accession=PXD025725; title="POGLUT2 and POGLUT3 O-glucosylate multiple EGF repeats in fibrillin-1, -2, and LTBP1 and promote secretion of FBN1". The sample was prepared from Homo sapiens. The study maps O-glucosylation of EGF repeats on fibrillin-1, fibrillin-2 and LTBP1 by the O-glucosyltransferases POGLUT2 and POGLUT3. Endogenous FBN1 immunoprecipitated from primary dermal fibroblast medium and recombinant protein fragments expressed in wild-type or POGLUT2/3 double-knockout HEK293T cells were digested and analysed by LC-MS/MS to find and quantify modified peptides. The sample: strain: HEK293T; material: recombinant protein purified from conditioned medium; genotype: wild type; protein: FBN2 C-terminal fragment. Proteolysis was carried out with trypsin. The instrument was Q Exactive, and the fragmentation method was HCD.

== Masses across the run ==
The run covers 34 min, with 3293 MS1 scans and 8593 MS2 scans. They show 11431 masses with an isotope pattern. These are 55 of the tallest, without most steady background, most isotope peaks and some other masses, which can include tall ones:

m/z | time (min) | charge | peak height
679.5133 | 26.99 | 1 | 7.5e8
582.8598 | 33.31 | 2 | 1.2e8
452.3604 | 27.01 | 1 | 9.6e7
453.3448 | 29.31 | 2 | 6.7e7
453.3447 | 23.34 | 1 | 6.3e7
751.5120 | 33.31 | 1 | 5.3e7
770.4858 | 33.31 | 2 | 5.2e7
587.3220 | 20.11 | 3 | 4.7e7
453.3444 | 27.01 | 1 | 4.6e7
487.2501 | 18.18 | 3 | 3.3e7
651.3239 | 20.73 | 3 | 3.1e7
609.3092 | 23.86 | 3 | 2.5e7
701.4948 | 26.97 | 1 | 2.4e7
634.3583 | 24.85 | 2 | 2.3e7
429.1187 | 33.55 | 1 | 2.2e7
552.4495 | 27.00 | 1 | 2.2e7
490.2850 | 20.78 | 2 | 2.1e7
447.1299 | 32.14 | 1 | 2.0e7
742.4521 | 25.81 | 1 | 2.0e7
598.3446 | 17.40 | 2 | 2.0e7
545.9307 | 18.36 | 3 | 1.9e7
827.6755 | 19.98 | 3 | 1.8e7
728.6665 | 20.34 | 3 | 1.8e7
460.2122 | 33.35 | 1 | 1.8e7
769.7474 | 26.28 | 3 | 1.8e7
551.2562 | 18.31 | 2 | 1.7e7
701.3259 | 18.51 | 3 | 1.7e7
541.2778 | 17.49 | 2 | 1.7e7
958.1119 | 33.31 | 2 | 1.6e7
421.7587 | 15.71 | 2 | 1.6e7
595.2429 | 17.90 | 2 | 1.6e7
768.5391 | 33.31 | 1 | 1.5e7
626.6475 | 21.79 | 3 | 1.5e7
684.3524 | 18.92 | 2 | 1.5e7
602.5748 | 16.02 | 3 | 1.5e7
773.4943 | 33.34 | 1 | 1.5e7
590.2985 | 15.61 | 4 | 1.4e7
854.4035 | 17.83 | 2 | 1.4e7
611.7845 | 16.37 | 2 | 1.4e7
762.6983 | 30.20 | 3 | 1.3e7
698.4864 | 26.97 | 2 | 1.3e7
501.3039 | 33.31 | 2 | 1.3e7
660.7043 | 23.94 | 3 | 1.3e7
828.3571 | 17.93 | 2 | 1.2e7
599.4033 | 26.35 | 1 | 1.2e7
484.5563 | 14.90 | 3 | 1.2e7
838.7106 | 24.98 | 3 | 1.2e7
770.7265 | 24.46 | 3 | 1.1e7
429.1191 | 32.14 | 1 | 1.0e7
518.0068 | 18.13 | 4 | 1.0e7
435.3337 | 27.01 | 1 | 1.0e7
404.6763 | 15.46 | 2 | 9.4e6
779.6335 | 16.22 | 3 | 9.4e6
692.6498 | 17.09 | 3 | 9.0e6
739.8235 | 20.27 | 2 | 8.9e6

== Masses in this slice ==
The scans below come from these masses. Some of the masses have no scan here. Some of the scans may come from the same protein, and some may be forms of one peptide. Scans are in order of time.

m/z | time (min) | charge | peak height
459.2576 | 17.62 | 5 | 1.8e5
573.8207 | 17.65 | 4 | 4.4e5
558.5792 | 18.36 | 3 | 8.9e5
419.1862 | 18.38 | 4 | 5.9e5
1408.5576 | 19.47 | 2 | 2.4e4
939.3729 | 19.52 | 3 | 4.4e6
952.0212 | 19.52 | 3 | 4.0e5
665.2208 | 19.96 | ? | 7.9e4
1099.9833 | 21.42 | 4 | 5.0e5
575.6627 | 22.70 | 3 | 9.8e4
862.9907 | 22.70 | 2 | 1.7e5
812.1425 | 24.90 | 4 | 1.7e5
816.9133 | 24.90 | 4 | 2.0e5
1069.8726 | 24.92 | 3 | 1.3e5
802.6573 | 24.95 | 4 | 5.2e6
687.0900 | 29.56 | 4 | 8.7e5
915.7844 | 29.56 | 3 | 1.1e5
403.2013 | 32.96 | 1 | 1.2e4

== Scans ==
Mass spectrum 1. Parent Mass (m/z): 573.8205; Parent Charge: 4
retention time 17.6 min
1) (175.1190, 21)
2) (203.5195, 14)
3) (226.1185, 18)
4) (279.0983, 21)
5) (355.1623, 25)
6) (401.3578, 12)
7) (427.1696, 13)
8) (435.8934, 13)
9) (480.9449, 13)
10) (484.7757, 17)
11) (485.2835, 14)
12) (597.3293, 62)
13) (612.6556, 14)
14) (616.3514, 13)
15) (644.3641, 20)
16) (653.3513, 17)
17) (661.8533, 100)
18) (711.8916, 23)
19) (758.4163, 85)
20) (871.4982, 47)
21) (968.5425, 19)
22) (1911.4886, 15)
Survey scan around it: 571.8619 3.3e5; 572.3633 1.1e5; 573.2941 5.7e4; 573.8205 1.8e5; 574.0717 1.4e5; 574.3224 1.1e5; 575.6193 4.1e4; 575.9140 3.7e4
Candidate: (+57.02)-HPIKHQGLPQEVLNENLLR
Assignment confidence: 0.10
Competing matches: HPIKH(+57.02)QGLPQEVLNENLLR (confidence 0.10); H(+57.02)PIKHQGLPQEVLNENLLR (confidence 0.10); HPIK(+57.02)HQGLPQEVLNENLLR (confidence 0.05); something else (confidence 0.65)
The site of the modification is ambiguous.
Fragment annotation, assuming the first:
| m/z | ion |
|---|---|
| 175.1190 | y1 |
| 758.4163 | y6 |
| 871.4982 | y7 |
| 968.5425 | b8 |
| 484.7757 | b8^2+ |
| 597.3293 | b10^2+ |
| 661.8533 | b11^2+ |
| 653.3513 | b5-NH3 |
| 226.1185 | internal PQ |
| 355.1623 | internal PQE |

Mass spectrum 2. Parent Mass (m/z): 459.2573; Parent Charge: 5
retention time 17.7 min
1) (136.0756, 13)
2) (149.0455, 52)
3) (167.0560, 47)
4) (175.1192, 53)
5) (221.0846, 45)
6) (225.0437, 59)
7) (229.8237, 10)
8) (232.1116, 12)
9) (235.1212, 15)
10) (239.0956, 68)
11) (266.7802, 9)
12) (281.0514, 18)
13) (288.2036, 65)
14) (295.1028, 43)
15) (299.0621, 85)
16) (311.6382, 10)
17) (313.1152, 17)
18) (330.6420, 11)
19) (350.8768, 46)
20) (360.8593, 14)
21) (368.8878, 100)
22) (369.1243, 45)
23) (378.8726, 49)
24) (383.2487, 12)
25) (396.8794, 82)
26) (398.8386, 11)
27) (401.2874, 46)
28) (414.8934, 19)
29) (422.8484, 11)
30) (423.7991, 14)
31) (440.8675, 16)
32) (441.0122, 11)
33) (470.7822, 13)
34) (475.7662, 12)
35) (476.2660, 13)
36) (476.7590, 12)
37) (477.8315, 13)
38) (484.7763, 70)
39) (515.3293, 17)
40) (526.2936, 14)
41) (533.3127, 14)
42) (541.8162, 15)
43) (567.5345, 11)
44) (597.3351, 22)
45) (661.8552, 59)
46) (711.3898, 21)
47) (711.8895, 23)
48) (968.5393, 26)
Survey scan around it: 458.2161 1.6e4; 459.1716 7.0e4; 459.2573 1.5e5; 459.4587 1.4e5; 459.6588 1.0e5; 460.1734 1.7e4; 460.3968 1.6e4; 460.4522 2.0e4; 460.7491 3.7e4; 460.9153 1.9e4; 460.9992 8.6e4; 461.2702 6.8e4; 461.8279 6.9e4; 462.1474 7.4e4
Candidate: HPIKH(+57.02)QGLPQEVLNENLLR
Assignment confidence: 0.30
Competing matches: (+57.02)-HPIKHQGLPQEVLNENLLR (confidence 0.20); HPIK(+57.02)HQGLPQEVLNENLLR (confidence 0.15); something else (confidence 0.35)
The site of the modification is ambiguous.
Fragment annotation, assuming the first:
| m/z | ion |
|---|---|
| 175.1192 | y1 |
| 288.2036 | y2 |
| 401.2874 | y3 |
| 515.3293 | y4 |
| 235.1212 | b2 |
| 968.5393 | b8 |
| 484.7763 | b8^2+ |
| 597.3351 | b10^2+ |
| 661.8552 | b11^2+ |
| 711.3898 | b12^2+ |
| 475.7662 | b8-H2O^2+ |
| 476.2660 | b8-NH3^2+ |
| 711.8895 | b12^2+ iso1 |

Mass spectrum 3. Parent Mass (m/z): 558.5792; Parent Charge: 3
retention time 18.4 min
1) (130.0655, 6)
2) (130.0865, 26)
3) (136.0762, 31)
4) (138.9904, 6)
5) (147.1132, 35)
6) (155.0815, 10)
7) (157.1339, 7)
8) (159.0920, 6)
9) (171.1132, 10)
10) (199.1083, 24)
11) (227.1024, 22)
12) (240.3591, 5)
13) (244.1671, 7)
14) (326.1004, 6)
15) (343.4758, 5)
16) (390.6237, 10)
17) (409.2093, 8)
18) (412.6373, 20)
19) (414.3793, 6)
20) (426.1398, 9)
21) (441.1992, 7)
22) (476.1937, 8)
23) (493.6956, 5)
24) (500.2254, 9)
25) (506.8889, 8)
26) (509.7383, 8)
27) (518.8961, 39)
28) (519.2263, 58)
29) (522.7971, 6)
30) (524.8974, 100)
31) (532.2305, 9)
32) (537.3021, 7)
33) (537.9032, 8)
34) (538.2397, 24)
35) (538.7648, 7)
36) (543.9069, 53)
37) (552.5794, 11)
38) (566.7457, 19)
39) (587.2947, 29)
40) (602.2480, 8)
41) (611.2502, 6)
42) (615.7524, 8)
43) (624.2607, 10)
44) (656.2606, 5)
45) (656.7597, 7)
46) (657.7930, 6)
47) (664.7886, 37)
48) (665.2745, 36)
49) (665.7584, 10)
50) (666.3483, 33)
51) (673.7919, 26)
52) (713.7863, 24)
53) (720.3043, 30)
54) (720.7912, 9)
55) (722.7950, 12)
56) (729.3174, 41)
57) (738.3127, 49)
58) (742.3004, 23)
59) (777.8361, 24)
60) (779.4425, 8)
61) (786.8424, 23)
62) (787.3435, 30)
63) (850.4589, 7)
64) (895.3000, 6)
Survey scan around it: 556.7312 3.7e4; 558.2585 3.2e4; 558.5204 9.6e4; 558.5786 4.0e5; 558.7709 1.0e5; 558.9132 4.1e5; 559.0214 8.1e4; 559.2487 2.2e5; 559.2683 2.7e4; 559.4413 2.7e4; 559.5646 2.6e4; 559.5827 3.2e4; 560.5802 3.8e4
Candidate: TPEVDDEALEKFDK, carrying a calcium ion in place of two protons (+37.947 Da) at an undetermined site
Assignment confidence: 0.90
Fragment annotation:
| m/z | ion |
|---|---|
| 147.1132 | y1 |
| 409.2093 | y3 |
| 537.3021 | y4 |
| 666.3483 | y5 |
| 566.7457 | y9^2+ |
| 624.2607 | y10^2+ |
| 673.7919 | y11^2+ |
| 738.3127 | y12^2+ |
| 786.8424 | y13^2+ |
| 524.8974 | y13^3+ |
| 199.1083 | b2 |
| 895.3000 | b8 |
| 130.0865 | y1-NH3 |
| 615.7524 | y10-NH3^2+ |
| 664.7886 | y11-H2O^2+ |
| 665.2745 | y11-NH3^2+ |
| 729.3174 | y12-H2O^2+ |
| 777.8361 | y13-H2O^2+ |
| 171.1132 | a2 |
| 552.5794 | prec-H2O^3+ |
| 441.1992 | internal PEVD |
| 787.3435 | y13^2+ iso1 |

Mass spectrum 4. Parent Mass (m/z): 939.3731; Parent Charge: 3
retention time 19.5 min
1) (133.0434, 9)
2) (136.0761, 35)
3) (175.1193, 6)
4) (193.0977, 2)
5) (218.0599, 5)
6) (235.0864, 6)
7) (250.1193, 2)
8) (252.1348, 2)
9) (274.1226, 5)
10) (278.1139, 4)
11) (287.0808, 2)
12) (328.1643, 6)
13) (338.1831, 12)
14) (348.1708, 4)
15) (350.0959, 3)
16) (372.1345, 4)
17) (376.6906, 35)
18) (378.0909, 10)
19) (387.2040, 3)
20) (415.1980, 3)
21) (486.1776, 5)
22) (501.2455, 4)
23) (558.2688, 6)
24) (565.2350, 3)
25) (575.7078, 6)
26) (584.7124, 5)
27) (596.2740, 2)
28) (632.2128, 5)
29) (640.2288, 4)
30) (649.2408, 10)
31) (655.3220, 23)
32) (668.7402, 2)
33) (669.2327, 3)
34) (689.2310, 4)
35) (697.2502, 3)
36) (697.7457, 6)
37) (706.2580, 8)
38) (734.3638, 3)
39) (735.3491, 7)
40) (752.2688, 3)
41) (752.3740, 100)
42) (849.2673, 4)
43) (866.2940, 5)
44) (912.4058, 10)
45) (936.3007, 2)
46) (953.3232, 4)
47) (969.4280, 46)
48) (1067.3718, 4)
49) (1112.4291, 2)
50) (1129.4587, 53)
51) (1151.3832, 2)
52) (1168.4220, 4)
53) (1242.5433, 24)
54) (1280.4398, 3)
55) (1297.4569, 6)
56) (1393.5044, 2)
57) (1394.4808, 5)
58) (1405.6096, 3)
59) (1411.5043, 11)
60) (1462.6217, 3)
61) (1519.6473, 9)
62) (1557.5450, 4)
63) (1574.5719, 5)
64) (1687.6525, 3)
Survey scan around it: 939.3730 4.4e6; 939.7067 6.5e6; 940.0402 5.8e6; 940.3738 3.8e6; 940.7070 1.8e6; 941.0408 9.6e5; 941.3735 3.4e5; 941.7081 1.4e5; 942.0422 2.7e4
Candidate: NPC(+57.02)NYGC(+57.02)SNTEGGYLC(+57.02)GC(+57.02)PPGYYR
Assignment confidence: 0.99
Fragment annotation:
| m/z | ion |
|---|---|
| 175.1193 | y1 |
| 338.1831 | y2 |
| 501.2455 | y3 |
| 558.2688 | y4 |
| 655.3220 | y5 |
| 328.1643 | y5^2+ |
| 752.3740 | y6 |
| 376.6906 | y6^2+ |
| 912.4058 | y7 |
| 969.4280 | y8 |
| 1129.4587 | y9 |
| 565.2350 | y9^2+ |
| 1242.5433 | y10 |
| 1405.6096 | y11 |
| 1462.6217 | y12 |
| 1519.6473 | y13 |
| 372.1345 | b3 |
| 486.1776 | b4 |
| 649.2408 | b5 |
| 706.2580 | b6 |
| 866.2940 | b7 |
| 953.3232 | b8 |
| 1067.3718 | b9 |
| 1168.4220 | b10 |
| 1297.4569 | b11 |
| 1411.5043 | b13 |
| 1574.5719 | b14 |
| 1687.6525 | b15 |
| 735.3491 | y6-NH3 |
| 1112.4291 | y9-NH3 |
| 632.2128 | b5-NH3 |
| 689.2310 | b6-NH3 |
| 849.2673 | b7-NH3 |
| 936.3007 | b8-NH3 |
| 1151.3832 | b10-NH3 |
| 1280.4398 | b11-NH3 |
| 1393.5044 | b13-H2O |
| 1394.4808 | b13-NH3 |
| 1557.5450 | b14-NH3 |
| 218.0599 | internal GC(+57.02) |
| 250.1193 | internal NY-CO |
| 252.1348 | internal PPG |
| 274.1226 | internal LC(+57.02) |
| 278.1139 | internal NY |
| 378.0909 | internal C(+57.02)GC(+57.02) |
| 415.1980 | internal PPGY |
| 133.0434 | immonium C(cam) |
| 136.0761 | immonium Y |

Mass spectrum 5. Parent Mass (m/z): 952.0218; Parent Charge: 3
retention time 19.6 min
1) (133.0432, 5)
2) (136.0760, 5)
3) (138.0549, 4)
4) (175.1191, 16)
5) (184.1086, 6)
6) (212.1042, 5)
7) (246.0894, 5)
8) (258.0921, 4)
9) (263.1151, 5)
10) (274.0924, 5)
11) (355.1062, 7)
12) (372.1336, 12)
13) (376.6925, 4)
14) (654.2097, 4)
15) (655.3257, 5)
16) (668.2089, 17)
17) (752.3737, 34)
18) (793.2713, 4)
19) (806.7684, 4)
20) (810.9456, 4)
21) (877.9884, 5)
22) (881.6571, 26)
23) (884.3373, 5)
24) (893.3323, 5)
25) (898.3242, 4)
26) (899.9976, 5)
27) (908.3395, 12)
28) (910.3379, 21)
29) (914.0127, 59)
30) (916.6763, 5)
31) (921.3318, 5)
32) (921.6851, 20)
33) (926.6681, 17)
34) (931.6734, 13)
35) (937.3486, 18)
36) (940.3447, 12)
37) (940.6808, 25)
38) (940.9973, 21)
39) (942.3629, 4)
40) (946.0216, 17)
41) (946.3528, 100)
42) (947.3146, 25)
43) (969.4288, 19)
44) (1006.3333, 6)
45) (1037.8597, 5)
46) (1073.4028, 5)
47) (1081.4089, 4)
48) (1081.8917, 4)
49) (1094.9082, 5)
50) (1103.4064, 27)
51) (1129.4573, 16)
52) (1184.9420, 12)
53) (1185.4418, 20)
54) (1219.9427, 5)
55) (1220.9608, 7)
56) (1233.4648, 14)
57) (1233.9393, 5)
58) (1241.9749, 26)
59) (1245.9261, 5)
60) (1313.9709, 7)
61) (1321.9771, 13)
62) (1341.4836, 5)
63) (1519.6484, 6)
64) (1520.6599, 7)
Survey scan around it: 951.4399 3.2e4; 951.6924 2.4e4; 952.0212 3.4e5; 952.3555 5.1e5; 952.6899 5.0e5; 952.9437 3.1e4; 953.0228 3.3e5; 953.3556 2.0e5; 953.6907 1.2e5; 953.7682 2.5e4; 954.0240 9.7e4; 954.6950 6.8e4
Candidate: NPC(+57.02)NYGC(+57.02)SNTEGGYLC(+57.02)GC(+57.02)PPGYYR, carrying a calcium ion in place of two protons (+37.947 Da) at an undetermined site
Assignment confidence: 0.40
Competing matches: something else (confidence 0.60)
Fragment annotation:
| m/z | ion |
|---|---|
| 175.1191 | y1 |
| 655.3257 | y5 |
| 752.3737 | y6 |
| 376.6925 | y6^2+ |
| 969.4288 | y8 |
| 1129.4573 | y9 |
| 1519.6484 | y13 |
| 1103.4064 | y19^2+ |
| 1184.9420 | y20^2+ |
| 1241.9749 | y21^2+ |
| 1321.9771 | y22^2+ |
| 881.6571 | y22^3+ |
| 914.0127 | y23^3+ |
| 212.1042 | b2 |
| 372.1336 | b3 |
| 942.3629 | y16-H2O^2+ |
| 1094.9082 | y19-NH3^2+ |
| 1233.4648 | y21-NH3^2+ |
| 355.1062 | b3-NH3 |
| 184.1086 | a2 |
| 946.0216 | prec-H2O^3+ |
| 946.3528 | prec-NH3^3+ |
| 258.0921 | internal PC(+57.02) |
| 133.0432 | immonium C(cam) |
| 136.0760 | immonium Y |
| 1185.4418 | y20^2+ iso1 |
| 1520.6599 | y13 iso1 |

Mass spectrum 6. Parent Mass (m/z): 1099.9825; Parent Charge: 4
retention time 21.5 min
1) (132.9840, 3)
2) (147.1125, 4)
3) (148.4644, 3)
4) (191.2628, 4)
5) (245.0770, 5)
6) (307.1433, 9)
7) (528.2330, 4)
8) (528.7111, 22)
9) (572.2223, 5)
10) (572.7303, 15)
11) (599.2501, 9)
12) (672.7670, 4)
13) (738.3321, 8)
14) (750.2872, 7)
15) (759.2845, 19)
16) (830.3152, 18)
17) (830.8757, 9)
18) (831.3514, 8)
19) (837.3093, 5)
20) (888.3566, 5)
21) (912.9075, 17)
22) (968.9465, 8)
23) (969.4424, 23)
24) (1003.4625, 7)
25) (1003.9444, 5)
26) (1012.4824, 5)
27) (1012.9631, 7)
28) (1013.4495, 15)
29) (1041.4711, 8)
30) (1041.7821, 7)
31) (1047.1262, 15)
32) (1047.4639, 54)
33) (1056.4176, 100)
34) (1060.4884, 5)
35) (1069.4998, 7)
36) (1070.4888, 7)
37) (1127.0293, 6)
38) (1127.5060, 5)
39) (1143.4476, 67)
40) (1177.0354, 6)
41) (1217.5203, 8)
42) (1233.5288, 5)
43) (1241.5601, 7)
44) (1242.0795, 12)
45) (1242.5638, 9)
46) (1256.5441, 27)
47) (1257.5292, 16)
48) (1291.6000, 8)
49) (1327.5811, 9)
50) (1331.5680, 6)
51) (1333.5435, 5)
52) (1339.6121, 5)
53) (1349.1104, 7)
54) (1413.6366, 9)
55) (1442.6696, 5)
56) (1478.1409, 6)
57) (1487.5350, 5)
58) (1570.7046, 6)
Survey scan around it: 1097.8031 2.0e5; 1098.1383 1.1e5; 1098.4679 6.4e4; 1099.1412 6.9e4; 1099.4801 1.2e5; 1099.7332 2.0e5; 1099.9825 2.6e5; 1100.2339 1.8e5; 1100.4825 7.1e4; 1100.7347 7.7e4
Candidate: VGQGHC(+57.02)VSGM(+15.99)GFN(+0.98)KGQYLSLDTEVDEENALSPEAC(+57.02)YEC(+57.02)K as its M+1 isotope
Assignment confidence: 0.45
Competing matches: VGQGHC(+57.02)VSGM(+15.99)GFNKGQYLSLDTEVDEENALSPEAC(+57.02)YEC(+57.02)K as its M+2 isotope (confidence 0.25); VGQGHC(+57.02)VSGM(+15.99)GFNKGQ(+0.98)YLSLDTEVDEENALSPEAC(+57.02)YEC(+57.02)K as its M+1 isotope (confidence 0.10); something else (confidence 0.20)
Either deamidation, or the instrument picked a heavier isotope.
Fragment annotation, assuming the first:
| m/z | ion |
|---|---|
| 147.1125 | y1 |
| 307.1433 | y2 |
| 599.2501 | y4 |
| 759.2845 | y5 |
| 830.3152 | y6 |
| 1056.4176 | y8 |
| 528.7111 | y8^2+ |
| 1143.4476 | y9 |
| 572.2223 | y9^2+ |
| 1256.5441 | y10 |
| 1327.5811 | y11 |
| 738.3321 | b7 |
| 1233.5288 | b12 |
| 831.3514 | b16^2+ |
| 912.9075 | b17^2+ |
| 969.4424 | b18^2+ |
| 1012.9631 | b19^2+ |
| 1069.4998 | b20^2+ |
| 1127.0293 | b21^2+ |
| 1242.0795 | b23^2+ |
| 1291.6000 | b24^2+ |
| 1349.1104 | b25^2+ |
| 1413.6366 | b26^2+ |
| 1478.1409 | b27^2+ |
| 1570.7046 | b29^2+ |
| 1047.4639 | b29^3+ |
| 1003.9444 | b19-H2O^2+ |
| 1060.4884 | b20-H2O^2+ |
| 245.0770 | internal DE |

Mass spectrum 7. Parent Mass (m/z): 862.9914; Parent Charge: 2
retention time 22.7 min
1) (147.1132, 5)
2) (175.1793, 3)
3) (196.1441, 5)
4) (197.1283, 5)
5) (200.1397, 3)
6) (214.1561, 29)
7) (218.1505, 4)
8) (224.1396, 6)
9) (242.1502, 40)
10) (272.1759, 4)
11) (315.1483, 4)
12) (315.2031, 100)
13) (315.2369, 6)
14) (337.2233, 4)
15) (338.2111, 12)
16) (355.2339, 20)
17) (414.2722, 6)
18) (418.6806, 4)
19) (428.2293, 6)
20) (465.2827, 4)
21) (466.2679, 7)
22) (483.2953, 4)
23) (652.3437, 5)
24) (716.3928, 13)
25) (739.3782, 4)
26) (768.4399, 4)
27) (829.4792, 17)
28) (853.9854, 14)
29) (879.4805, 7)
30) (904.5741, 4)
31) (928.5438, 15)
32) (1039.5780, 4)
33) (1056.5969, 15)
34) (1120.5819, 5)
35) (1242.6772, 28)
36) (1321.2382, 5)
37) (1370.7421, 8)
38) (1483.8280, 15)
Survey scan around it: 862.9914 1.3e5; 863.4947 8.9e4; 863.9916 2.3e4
Candidate: QILQWQVLSNTVPAK
Assignment confidence: 0.99
Fragment annotation:
| m/z | ion |
|---|---|
| 147.1132 | y1 |
| 218.1505 | y2 |
| 315.2031 | y3 |
| 414.2722 | y4 |
| 716.3928 | y7 |
| 829.4792 | y8 |
| 928.5438 | y9 |
| 1056.5969 | y10 |
| 1242.6772 | y11 |
| 1370.7421 | y12 |
| 1483.8280 | y13 |
| 242.1502 | b2 |
| 355.2339 | b3 |
| 483.2953 | b4 |
| 200.1397 | y2-H2O |
| 1039.5780 | y10-NH3 |
| 224.1396 | b2-H2O |
| 337.2233 | b3-H2O |
| 338.2111 | b3-NH3 |
| 465.2827 | b4-H2O |
| 466.2679 | b4-NH3 |
| 652.3437 | b5-NH3 |
| 879.4805 | b7-NH3 |
| 214.1561 | a2 |
| 853.9854 | prec-H2O^2+ |
| 197.1283 | internal VP |
| 315.1483 | internal QW |
| 428.2293 | internal LQW |

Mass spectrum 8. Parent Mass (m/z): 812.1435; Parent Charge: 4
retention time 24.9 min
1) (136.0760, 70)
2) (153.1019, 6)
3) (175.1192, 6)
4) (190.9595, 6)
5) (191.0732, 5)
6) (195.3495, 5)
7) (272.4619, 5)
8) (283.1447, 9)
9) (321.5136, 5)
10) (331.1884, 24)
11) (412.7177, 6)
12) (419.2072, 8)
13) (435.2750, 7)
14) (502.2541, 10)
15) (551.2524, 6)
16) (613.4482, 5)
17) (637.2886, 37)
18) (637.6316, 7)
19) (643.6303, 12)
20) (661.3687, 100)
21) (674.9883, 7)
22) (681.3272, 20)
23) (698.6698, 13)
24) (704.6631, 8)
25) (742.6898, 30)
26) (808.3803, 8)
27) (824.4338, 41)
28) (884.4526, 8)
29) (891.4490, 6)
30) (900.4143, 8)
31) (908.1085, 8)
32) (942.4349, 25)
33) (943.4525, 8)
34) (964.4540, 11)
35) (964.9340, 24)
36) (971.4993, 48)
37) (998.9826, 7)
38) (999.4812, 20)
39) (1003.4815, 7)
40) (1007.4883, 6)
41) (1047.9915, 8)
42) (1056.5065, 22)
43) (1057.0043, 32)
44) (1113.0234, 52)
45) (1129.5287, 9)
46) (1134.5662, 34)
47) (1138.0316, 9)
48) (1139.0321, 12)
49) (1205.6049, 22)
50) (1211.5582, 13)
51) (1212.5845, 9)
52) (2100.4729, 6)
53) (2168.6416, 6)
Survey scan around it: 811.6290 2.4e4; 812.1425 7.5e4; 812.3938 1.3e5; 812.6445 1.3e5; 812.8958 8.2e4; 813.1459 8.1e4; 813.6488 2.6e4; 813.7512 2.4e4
Candidate: EGIHAQQKEPMIGVNQELAYFYPELFR with a calcium ion in place of two protons (+37.947 Da) (unlocalised)
Assignment confidence: 0.40
Competing matches: something else (confidence 0.60)
Fragment annotation:
| m/z | ion |
|---|---|
| 175.1192 | y1 |
| 435.2750 | y3 |
| 661.3687 | y5 |
| 331.1884 | y5^2+ |
| 824.4338 | y6 |
| 412.7177 | y6^2+ |
| 971.4993 | y7 |
| 1134.5662 | y8 |
| 1205.6049 | y9 |
| 942.4349 | y15^2+ |
| 998.9826 | y16^2+ |
| 1113.0234 | y18^2+ |
| 1056.5065 | b19^2+ |
| 704.6631 | b19^3+ |
| 1138.0316 | b20^2+ |
| 1211.5582 | b21^2+ |
| 419.2072 | b4-H2O |
| 502.2541 | b9-H2O^2+ |
| 1047.9915 | b19-NH3^2+ |
| 1129.5287 | b20-NH3^2+ |
| 136.0760 | immonium Y |
| 1057.0043 | b19^2+ iso1 |

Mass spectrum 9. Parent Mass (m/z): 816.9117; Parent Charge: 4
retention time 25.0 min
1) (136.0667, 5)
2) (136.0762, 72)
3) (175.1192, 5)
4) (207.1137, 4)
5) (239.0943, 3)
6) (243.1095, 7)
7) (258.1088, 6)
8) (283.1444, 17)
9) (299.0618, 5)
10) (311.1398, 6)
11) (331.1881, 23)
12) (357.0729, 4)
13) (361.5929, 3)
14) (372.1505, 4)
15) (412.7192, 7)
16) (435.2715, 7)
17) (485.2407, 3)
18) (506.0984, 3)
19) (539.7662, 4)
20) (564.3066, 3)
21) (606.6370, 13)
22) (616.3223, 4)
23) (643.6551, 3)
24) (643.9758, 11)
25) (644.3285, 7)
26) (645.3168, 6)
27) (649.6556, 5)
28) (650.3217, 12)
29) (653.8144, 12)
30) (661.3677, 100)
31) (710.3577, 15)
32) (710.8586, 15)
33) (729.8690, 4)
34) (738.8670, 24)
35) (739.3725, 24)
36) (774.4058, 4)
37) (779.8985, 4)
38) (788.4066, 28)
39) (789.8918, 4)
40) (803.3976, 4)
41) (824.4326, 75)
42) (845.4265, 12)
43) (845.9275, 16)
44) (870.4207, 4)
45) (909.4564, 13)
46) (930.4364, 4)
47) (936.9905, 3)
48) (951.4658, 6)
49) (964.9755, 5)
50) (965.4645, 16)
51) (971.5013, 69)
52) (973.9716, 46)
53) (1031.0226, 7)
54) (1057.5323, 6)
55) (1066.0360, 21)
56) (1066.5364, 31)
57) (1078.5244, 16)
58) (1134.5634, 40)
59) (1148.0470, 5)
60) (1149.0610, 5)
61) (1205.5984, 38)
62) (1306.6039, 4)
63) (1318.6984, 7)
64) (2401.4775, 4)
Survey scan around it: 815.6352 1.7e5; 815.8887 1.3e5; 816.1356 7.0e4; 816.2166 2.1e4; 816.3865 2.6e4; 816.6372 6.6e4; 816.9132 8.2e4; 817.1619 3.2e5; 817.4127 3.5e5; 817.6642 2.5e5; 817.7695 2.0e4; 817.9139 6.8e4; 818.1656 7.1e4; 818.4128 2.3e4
Candidate: EGIH(+57.02)AQQKEPMIGVNQELAYFYPELFR
Assignment confidence: 0.35
Competing matches: EGIHAQQK(+57.02)EPMIGVNQELAYFYPELFR (confidence 0.15); (+57.02)-EGIHAQQKEPMIGVNQELAYFYPELFR (confidence 0.10); E(+57.02)GIHAQQKEPMIGVNQELAYFYPELFR (confidence 0.05); something else (confidence 0.35)
The site of the modification is ambiguous.
Fragment annotation, assuming the first:
| m/z | ion |
|---|---|
| 175.1192 | y1 |
| 435.2715 | y3 |
| 661.3677 | y5 |
| 331.1881 | y5^2+ |
| 824.4326 | y6 |
| 412.7192 | y6^2+ |
| 971.5013 | y7 |
| 1134.5634 | y8 |
| 1205.5984 | y9 |
| 1318.6984 | y10 |
| 283.1444 | b5^2+ |
| 1078.5244 | b9 |
| 539.7662 | b9^2+ |
| 653.8144 | b11^2+ |
| 710.3577 | b12^2+ |
| 738.8670 | b13^2+ |
| 788.4066 | b14^2+ |
| 845.4265 | b15^2+ |
| 909.4564 | b16^2+ |
| 606.6370 | b16^3+ |
| 973.9716 | b17^2+ |
| 649.6556 | b17^3+ |
| 1066.0360 | b19^2+ |
| 729.8690 | b13-H2O^2+ |
| 779.8985 | b14-NH3^2+ |
| 964.9755 | b17-H2O^2+ |
| 965.4645 | b17-NH3^2+ |
| 1057.5323 | b19-NH3^2+ |
| 243.1095 | internal NQ |
| 258.1088 | internal QE |
| 311.1398 | internal YF |
| 372.1505 | internal NQE |
| 136.0762 | immonium Y |
| 710.8586 | b12^2+ iso1 |
| 739.3725 | b13^2+ iso1 |
| 845.9275 | b15^2+ iso1 |
| 1066.5364 | b19^2+ iso1 |

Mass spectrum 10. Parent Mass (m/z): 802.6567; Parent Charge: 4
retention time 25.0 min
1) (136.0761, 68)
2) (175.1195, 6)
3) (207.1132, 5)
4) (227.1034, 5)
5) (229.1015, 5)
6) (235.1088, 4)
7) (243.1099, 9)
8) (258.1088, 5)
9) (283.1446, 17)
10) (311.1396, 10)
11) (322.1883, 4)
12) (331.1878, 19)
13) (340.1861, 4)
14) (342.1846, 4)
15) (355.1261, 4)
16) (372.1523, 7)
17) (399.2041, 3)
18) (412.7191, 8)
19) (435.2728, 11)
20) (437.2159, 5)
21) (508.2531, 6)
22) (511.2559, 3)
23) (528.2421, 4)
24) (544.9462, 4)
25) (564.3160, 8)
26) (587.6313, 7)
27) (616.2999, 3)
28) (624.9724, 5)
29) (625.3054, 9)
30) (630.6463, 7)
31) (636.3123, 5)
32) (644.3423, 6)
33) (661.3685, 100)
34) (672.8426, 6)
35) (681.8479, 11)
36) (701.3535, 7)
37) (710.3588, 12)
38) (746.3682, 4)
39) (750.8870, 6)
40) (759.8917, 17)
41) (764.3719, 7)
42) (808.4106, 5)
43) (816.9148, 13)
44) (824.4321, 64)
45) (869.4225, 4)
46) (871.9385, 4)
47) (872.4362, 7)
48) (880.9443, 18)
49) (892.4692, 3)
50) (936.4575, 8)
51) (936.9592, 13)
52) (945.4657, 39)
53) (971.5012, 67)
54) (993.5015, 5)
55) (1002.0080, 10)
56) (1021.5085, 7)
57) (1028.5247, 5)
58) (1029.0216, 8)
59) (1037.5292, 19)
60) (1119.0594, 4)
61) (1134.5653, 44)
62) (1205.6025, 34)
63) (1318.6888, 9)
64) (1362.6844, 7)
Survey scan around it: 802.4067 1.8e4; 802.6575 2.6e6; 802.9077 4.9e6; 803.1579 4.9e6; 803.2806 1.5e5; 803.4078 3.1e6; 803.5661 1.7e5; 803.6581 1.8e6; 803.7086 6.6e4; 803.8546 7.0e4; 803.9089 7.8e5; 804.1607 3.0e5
Candidate: EGIHAQQKEPMIGVNQELAYFYPELFR
Assignment confidence: 0.99
Fragment annotation:
| m/z | ion |
|---|---|
| 175.1195 | y1 |
| 322.1883 | y2 |
| 435.2728 | y3 |
| 564.3160 | y4 |
| 661.3685 | y5 |
| 331.1878 | y5^2+ |
| 824.4321 | y6 |
| 412.7191 | y6^2+ |
| 971.5012 | y7 |
| 1134.5653 | y8 |
| 1205.6025 | y9 |
| 1318.6888 | y10 |
| 437.2159 | b4 |
| 508.2531 | b5 |
| 636.3123 | b6 |
| 764.3719 | b7 |
| 892.4692 | b8 |
| 1021.5085 | b9 |
| 511.2559 | b9^2+ |
| 625.3054 | b11^2+ |
| 1362.6844 | b12 |
| 681.8479 | b12^2+ |
| 710.3588 | b13^2+ |
| 759.8917 | b14^2+ |
| 816.9148 | b15^2+ |
| 544.9462 | b15^3+ |
| 880.9443 | b16^2+ |
| 587.6313 | b16^3+ |
| 945.4657 | b17^2+ |
| 630.6463 | b17^3+ |
| 1002.0080 | b18^2+ |
| 1037.5292 | b19^2+ |
| 1119.0594 | b20^2+ |
| 746.3682 | b20^3+ |
| 644.3423 | y5-NH3 |
| 616.2999 | b11-H2O^2+ |
| 672.8426 | b12-H2O^2+ |
| 701.3535 | b13-H2O^2+ |
| 750.8870 | b14-H2O^2+ |
| 871.9385 | b16-H2O^2+ |
| 872.4362 | b16-NH3^2+ |
| 936.4575 | b17-H2O^2+ |
| 936.9592 | b17-NH3^2+ |
| 993.5015 | b18-NH3^2+ |
| 1028.5247 | b19-H2O^2+ |
| 1029.0216 | b19-NH3^2+ |
| 207.1132 | internal AY-CO |
| 227.1034 | internal EP |
| 229.1015 | internal PM |
| 235.1088 | internal AY |
| 243.1099 | internal NQ |
| 258.1088 | internal QE |
| 283.1446 | internal YF-CO |
| 311.1396 | internal YF |
| 340.1861 | internal PEL |
| 342.1846 | internal PMI |
| 372.1523 | internal NQE |
| 399.2041 | internal PMIG |
| 136.0761 | immonium Y |

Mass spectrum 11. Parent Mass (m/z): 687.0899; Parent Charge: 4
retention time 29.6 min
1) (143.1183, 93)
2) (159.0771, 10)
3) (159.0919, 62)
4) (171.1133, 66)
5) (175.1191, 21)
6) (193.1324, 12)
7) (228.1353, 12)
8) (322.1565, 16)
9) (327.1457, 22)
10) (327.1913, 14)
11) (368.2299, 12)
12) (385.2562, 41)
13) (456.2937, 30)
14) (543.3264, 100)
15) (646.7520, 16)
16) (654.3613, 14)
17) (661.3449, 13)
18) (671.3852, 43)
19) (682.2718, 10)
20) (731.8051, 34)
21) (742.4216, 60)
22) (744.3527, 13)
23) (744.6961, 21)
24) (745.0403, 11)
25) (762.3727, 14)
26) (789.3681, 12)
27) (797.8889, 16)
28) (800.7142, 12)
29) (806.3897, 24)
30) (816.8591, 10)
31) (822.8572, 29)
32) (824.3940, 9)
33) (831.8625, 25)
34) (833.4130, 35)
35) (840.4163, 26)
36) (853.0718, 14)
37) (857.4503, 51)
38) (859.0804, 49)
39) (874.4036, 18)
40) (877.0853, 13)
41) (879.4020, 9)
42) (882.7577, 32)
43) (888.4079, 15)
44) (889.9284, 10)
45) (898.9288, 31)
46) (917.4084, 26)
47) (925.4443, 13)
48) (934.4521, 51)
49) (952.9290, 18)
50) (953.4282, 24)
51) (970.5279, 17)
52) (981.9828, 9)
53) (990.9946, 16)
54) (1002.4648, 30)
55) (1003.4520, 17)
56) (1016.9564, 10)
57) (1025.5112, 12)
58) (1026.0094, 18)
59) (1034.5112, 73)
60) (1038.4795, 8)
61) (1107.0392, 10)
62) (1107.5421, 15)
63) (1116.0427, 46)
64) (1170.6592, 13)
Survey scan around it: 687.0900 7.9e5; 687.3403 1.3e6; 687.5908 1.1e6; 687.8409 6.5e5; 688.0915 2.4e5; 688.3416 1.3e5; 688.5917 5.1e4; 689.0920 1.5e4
Candidate: VAGTWYSLAMAASDISLLDAQSAPLR plus a potassium ion in place of a proton (+37.956 Da), site not determined
Assignment confidence: 0.90
Fragment annotation:
| m/z | ion |
|---|---|
| 175.1191 | y1 |
| 385.2562 | y3 |
| 193.1324 | y3^2+ |
| 456.2937 | y4 |
| 543.3264 | y5 |
| 671.3852 | y6 |
| 742.4216 | y7 |
| 857.4503 | y8 |
| 970.5279 | y9 |
| 1170.6592 | y11 |
| 762.3727 | y14^2+ |
| 797.8889 | y15^2+ |
| 833.4130 | y16^2+ |
| 898.9288 | y17^2+ |
| 934.4521 | y18^2+ |
| 990.9946 | y19^2+ |
| 1034.5112 | y20^2+ |
| 1116.0427 | y21^2+ |
| 171.1133 | b2 |
| 228.1353 | b3 |
| 368.2299 | y3-NH3 |
| 654.3613 | y6-NH3 |
| 327.1913 | y6-H2O^2+ |
| 840.4163 | y8-NH3 |
| 889.9284 | y17-H2O^2+ |
| 925.4443 | y18-H2O^2+ |
| 981.9828 | y19-H2O^2+ |
| 1025.5112 | y20-H2O^2+ |
| 1026.0094 | y20-NH3^2+ |
| 1107.0392 | y21-H2O^2+ |
| 1107.5421 | y21-NH3^2+ |
| 143.1183 | a2 |
| 159.0771 | internal GT |
| 159.0919 | immonium W |

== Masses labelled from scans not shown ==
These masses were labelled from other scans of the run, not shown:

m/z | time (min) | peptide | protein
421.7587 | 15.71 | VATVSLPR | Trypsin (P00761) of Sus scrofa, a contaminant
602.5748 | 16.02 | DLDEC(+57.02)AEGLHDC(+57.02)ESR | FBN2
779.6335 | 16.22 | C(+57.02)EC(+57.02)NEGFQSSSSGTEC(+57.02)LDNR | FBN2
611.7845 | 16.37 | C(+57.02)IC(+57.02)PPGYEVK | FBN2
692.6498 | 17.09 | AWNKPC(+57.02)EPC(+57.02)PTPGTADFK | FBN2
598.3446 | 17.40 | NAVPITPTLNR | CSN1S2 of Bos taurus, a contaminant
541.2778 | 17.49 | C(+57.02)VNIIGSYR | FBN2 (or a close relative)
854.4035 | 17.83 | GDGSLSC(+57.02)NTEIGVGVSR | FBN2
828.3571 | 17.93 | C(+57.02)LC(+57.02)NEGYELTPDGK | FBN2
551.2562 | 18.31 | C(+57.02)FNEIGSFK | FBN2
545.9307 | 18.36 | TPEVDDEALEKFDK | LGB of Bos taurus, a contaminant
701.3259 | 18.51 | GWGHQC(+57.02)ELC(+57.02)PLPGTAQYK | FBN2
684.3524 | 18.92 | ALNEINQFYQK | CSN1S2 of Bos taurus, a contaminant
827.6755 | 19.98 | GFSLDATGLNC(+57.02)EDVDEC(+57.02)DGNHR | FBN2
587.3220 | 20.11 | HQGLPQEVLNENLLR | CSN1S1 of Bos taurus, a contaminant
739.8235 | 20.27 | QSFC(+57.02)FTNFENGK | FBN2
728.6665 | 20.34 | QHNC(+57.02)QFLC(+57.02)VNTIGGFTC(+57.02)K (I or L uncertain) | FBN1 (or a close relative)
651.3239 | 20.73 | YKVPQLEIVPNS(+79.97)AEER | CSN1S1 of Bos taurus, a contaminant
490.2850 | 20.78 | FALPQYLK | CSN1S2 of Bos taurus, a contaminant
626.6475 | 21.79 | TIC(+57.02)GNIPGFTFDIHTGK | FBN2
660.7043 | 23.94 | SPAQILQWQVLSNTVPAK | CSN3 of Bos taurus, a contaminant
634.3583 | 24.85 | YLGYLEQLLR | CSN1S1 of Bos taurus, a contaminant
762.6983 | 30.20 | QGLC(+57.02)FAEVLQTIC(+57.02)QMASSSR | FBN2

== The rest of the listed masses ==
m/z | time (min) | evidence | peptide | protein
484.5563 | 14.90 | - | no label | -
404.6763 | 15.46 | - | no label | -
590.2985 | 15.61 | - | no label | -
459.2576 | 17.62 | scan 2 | HPIKH(+57.02)QGLPQEVLNENLLR (only a guess) | CSN1S1 of Bos taurus, a contaminant, if the peptide is right
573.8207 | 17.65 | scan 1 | (+57.02)-HPIKHQGLPQEVLNENLLR (only a guess) | CSN1S1 of Bos taurus, a contaminant, if the peptide is right
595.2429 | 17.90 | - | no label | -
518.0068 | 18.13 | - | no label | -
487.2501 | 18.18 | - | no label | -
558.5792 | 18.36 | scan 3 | TPEVDDEALEKFDK, carrying a calcium ion in place of two protons (+37.947 Da) at an undetermined site | LGB of Bos taurus, a contaminant
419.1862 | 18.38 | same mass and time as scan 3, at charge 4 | TPEVDDEALEKFDK and a calcium ion in place of two protons (+37.947 Da), position not fixed by the fragments | LGB of Bos taurus, a contaminant
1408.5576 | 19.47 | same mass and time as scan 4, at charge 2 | NPC(+57.02)NYGC(+57.02)SNTEGGYLC(+57.02)GC(+57.02)PPGYYR | FBN2
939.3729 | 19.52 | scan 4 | NPC(+57.02)NYGC(+57.02)SNTEGGYLC(+57.02)GC(+57.02)PPGYYR | FBN2
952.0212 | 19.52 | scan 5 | NPC(+57.02)NYGC(+57.02)SNTEGGYLC(+57.02)GC(+57.02)PPGYYR with a calcium ion in place of two protons (+37.947 Da); the site is not settled (only a guess) | FBN2, if the peptide is right
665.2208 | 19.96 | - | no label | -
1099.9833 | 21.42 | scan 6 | VGQGHC(+57.02)VSGM(+15.99)GFN(+0.98)KGQYLSLDTEVDEENALSPEAC(+57.02)YEC(+57.02)K as its M+1 isotope (uncertain) | FBN2
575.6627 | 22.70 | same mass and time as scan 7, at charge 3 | QILQWQVLSNTVPAK | CSN3 of Bos taurus, a contaminant
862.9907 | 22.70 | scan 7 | QILQWQVLSNTVPAK | CSN3 of Bos taurus, a contaminant
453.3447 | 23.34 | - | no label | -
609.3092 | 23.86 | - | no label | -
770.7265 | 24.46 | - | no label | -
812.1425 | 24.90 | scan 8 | EGIHAQQKEPMIGVNQELAYFYPELFR + a calcium ion in place of two protons (+37.947 Da) (site open) (only a guess) | CSN1S1 of Bos taurus, a contaminant, if the peptide is right
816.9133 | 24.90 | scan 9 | EGIH(+57.02)AQQKEPMIGVNQELAYFYPELFR (only a guess) | CSN1S1 of Bos taurus, a contaminant, if the peptide is right
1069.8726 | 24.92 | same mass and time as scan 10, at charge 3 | EGIHAQQKEPMIGVNQELAYFYPELFR | CSN1S1 of Bos taurus, a contaminant
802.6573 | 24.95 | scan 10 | EGIHAQQKEPMIGVNQELAYFYPELFR | CSN1S1 of Bos taurus, a contaminant
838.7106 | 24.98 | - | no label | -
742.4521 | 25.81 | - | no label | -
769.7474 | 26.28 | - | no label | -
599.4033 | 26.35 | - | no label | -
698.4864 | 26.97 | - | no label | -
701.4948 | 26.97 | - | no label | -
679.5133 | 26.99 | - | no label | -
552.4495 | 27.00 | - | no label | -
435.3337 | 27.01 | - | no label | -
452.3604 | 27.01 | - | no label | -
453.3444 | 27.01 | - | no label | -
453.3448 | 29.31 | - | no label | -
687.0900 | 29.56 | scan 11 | VAGTWYSLAMAASDISLLDAQSAPLR plus a potassium ion in place of a proton (+37.956 Da), site not determined | LGB of Bos taurus, a contaminant
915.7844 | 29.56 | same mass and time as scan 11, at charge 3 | VAGTWYSLAMAASDISLLDAQSAPLR, carrying a potassium ion in place of a proton (+37.956 Da) at an undetermined site | LGB of Bos taurus, a contaminant
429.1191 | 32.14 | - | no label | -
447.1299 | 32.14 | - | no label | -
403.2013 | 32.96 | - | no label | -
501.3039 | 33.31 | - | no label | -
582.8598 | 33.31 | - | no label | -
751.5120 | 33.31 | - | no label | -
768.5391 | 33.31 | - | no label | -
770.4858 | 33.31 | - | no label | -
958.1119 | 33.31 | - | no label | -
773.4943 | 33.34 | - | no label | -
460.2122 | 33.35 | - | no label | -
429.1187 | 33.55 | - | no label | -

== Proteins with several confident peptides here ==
- Scans 3 and 11: 2 peptides of Beta-lactoglobulin (LGB, P02754, Bos taurus), a common contaminant. These scans cover residues 31-56 and 141-154 of its 178 residues.
- Scans 4 and 6: 2 peptides of Fibrillin-2 (FBN2, P35556). These scans cover residues 2704-2766 of its 2912 residues. Scan 5 may belong here too.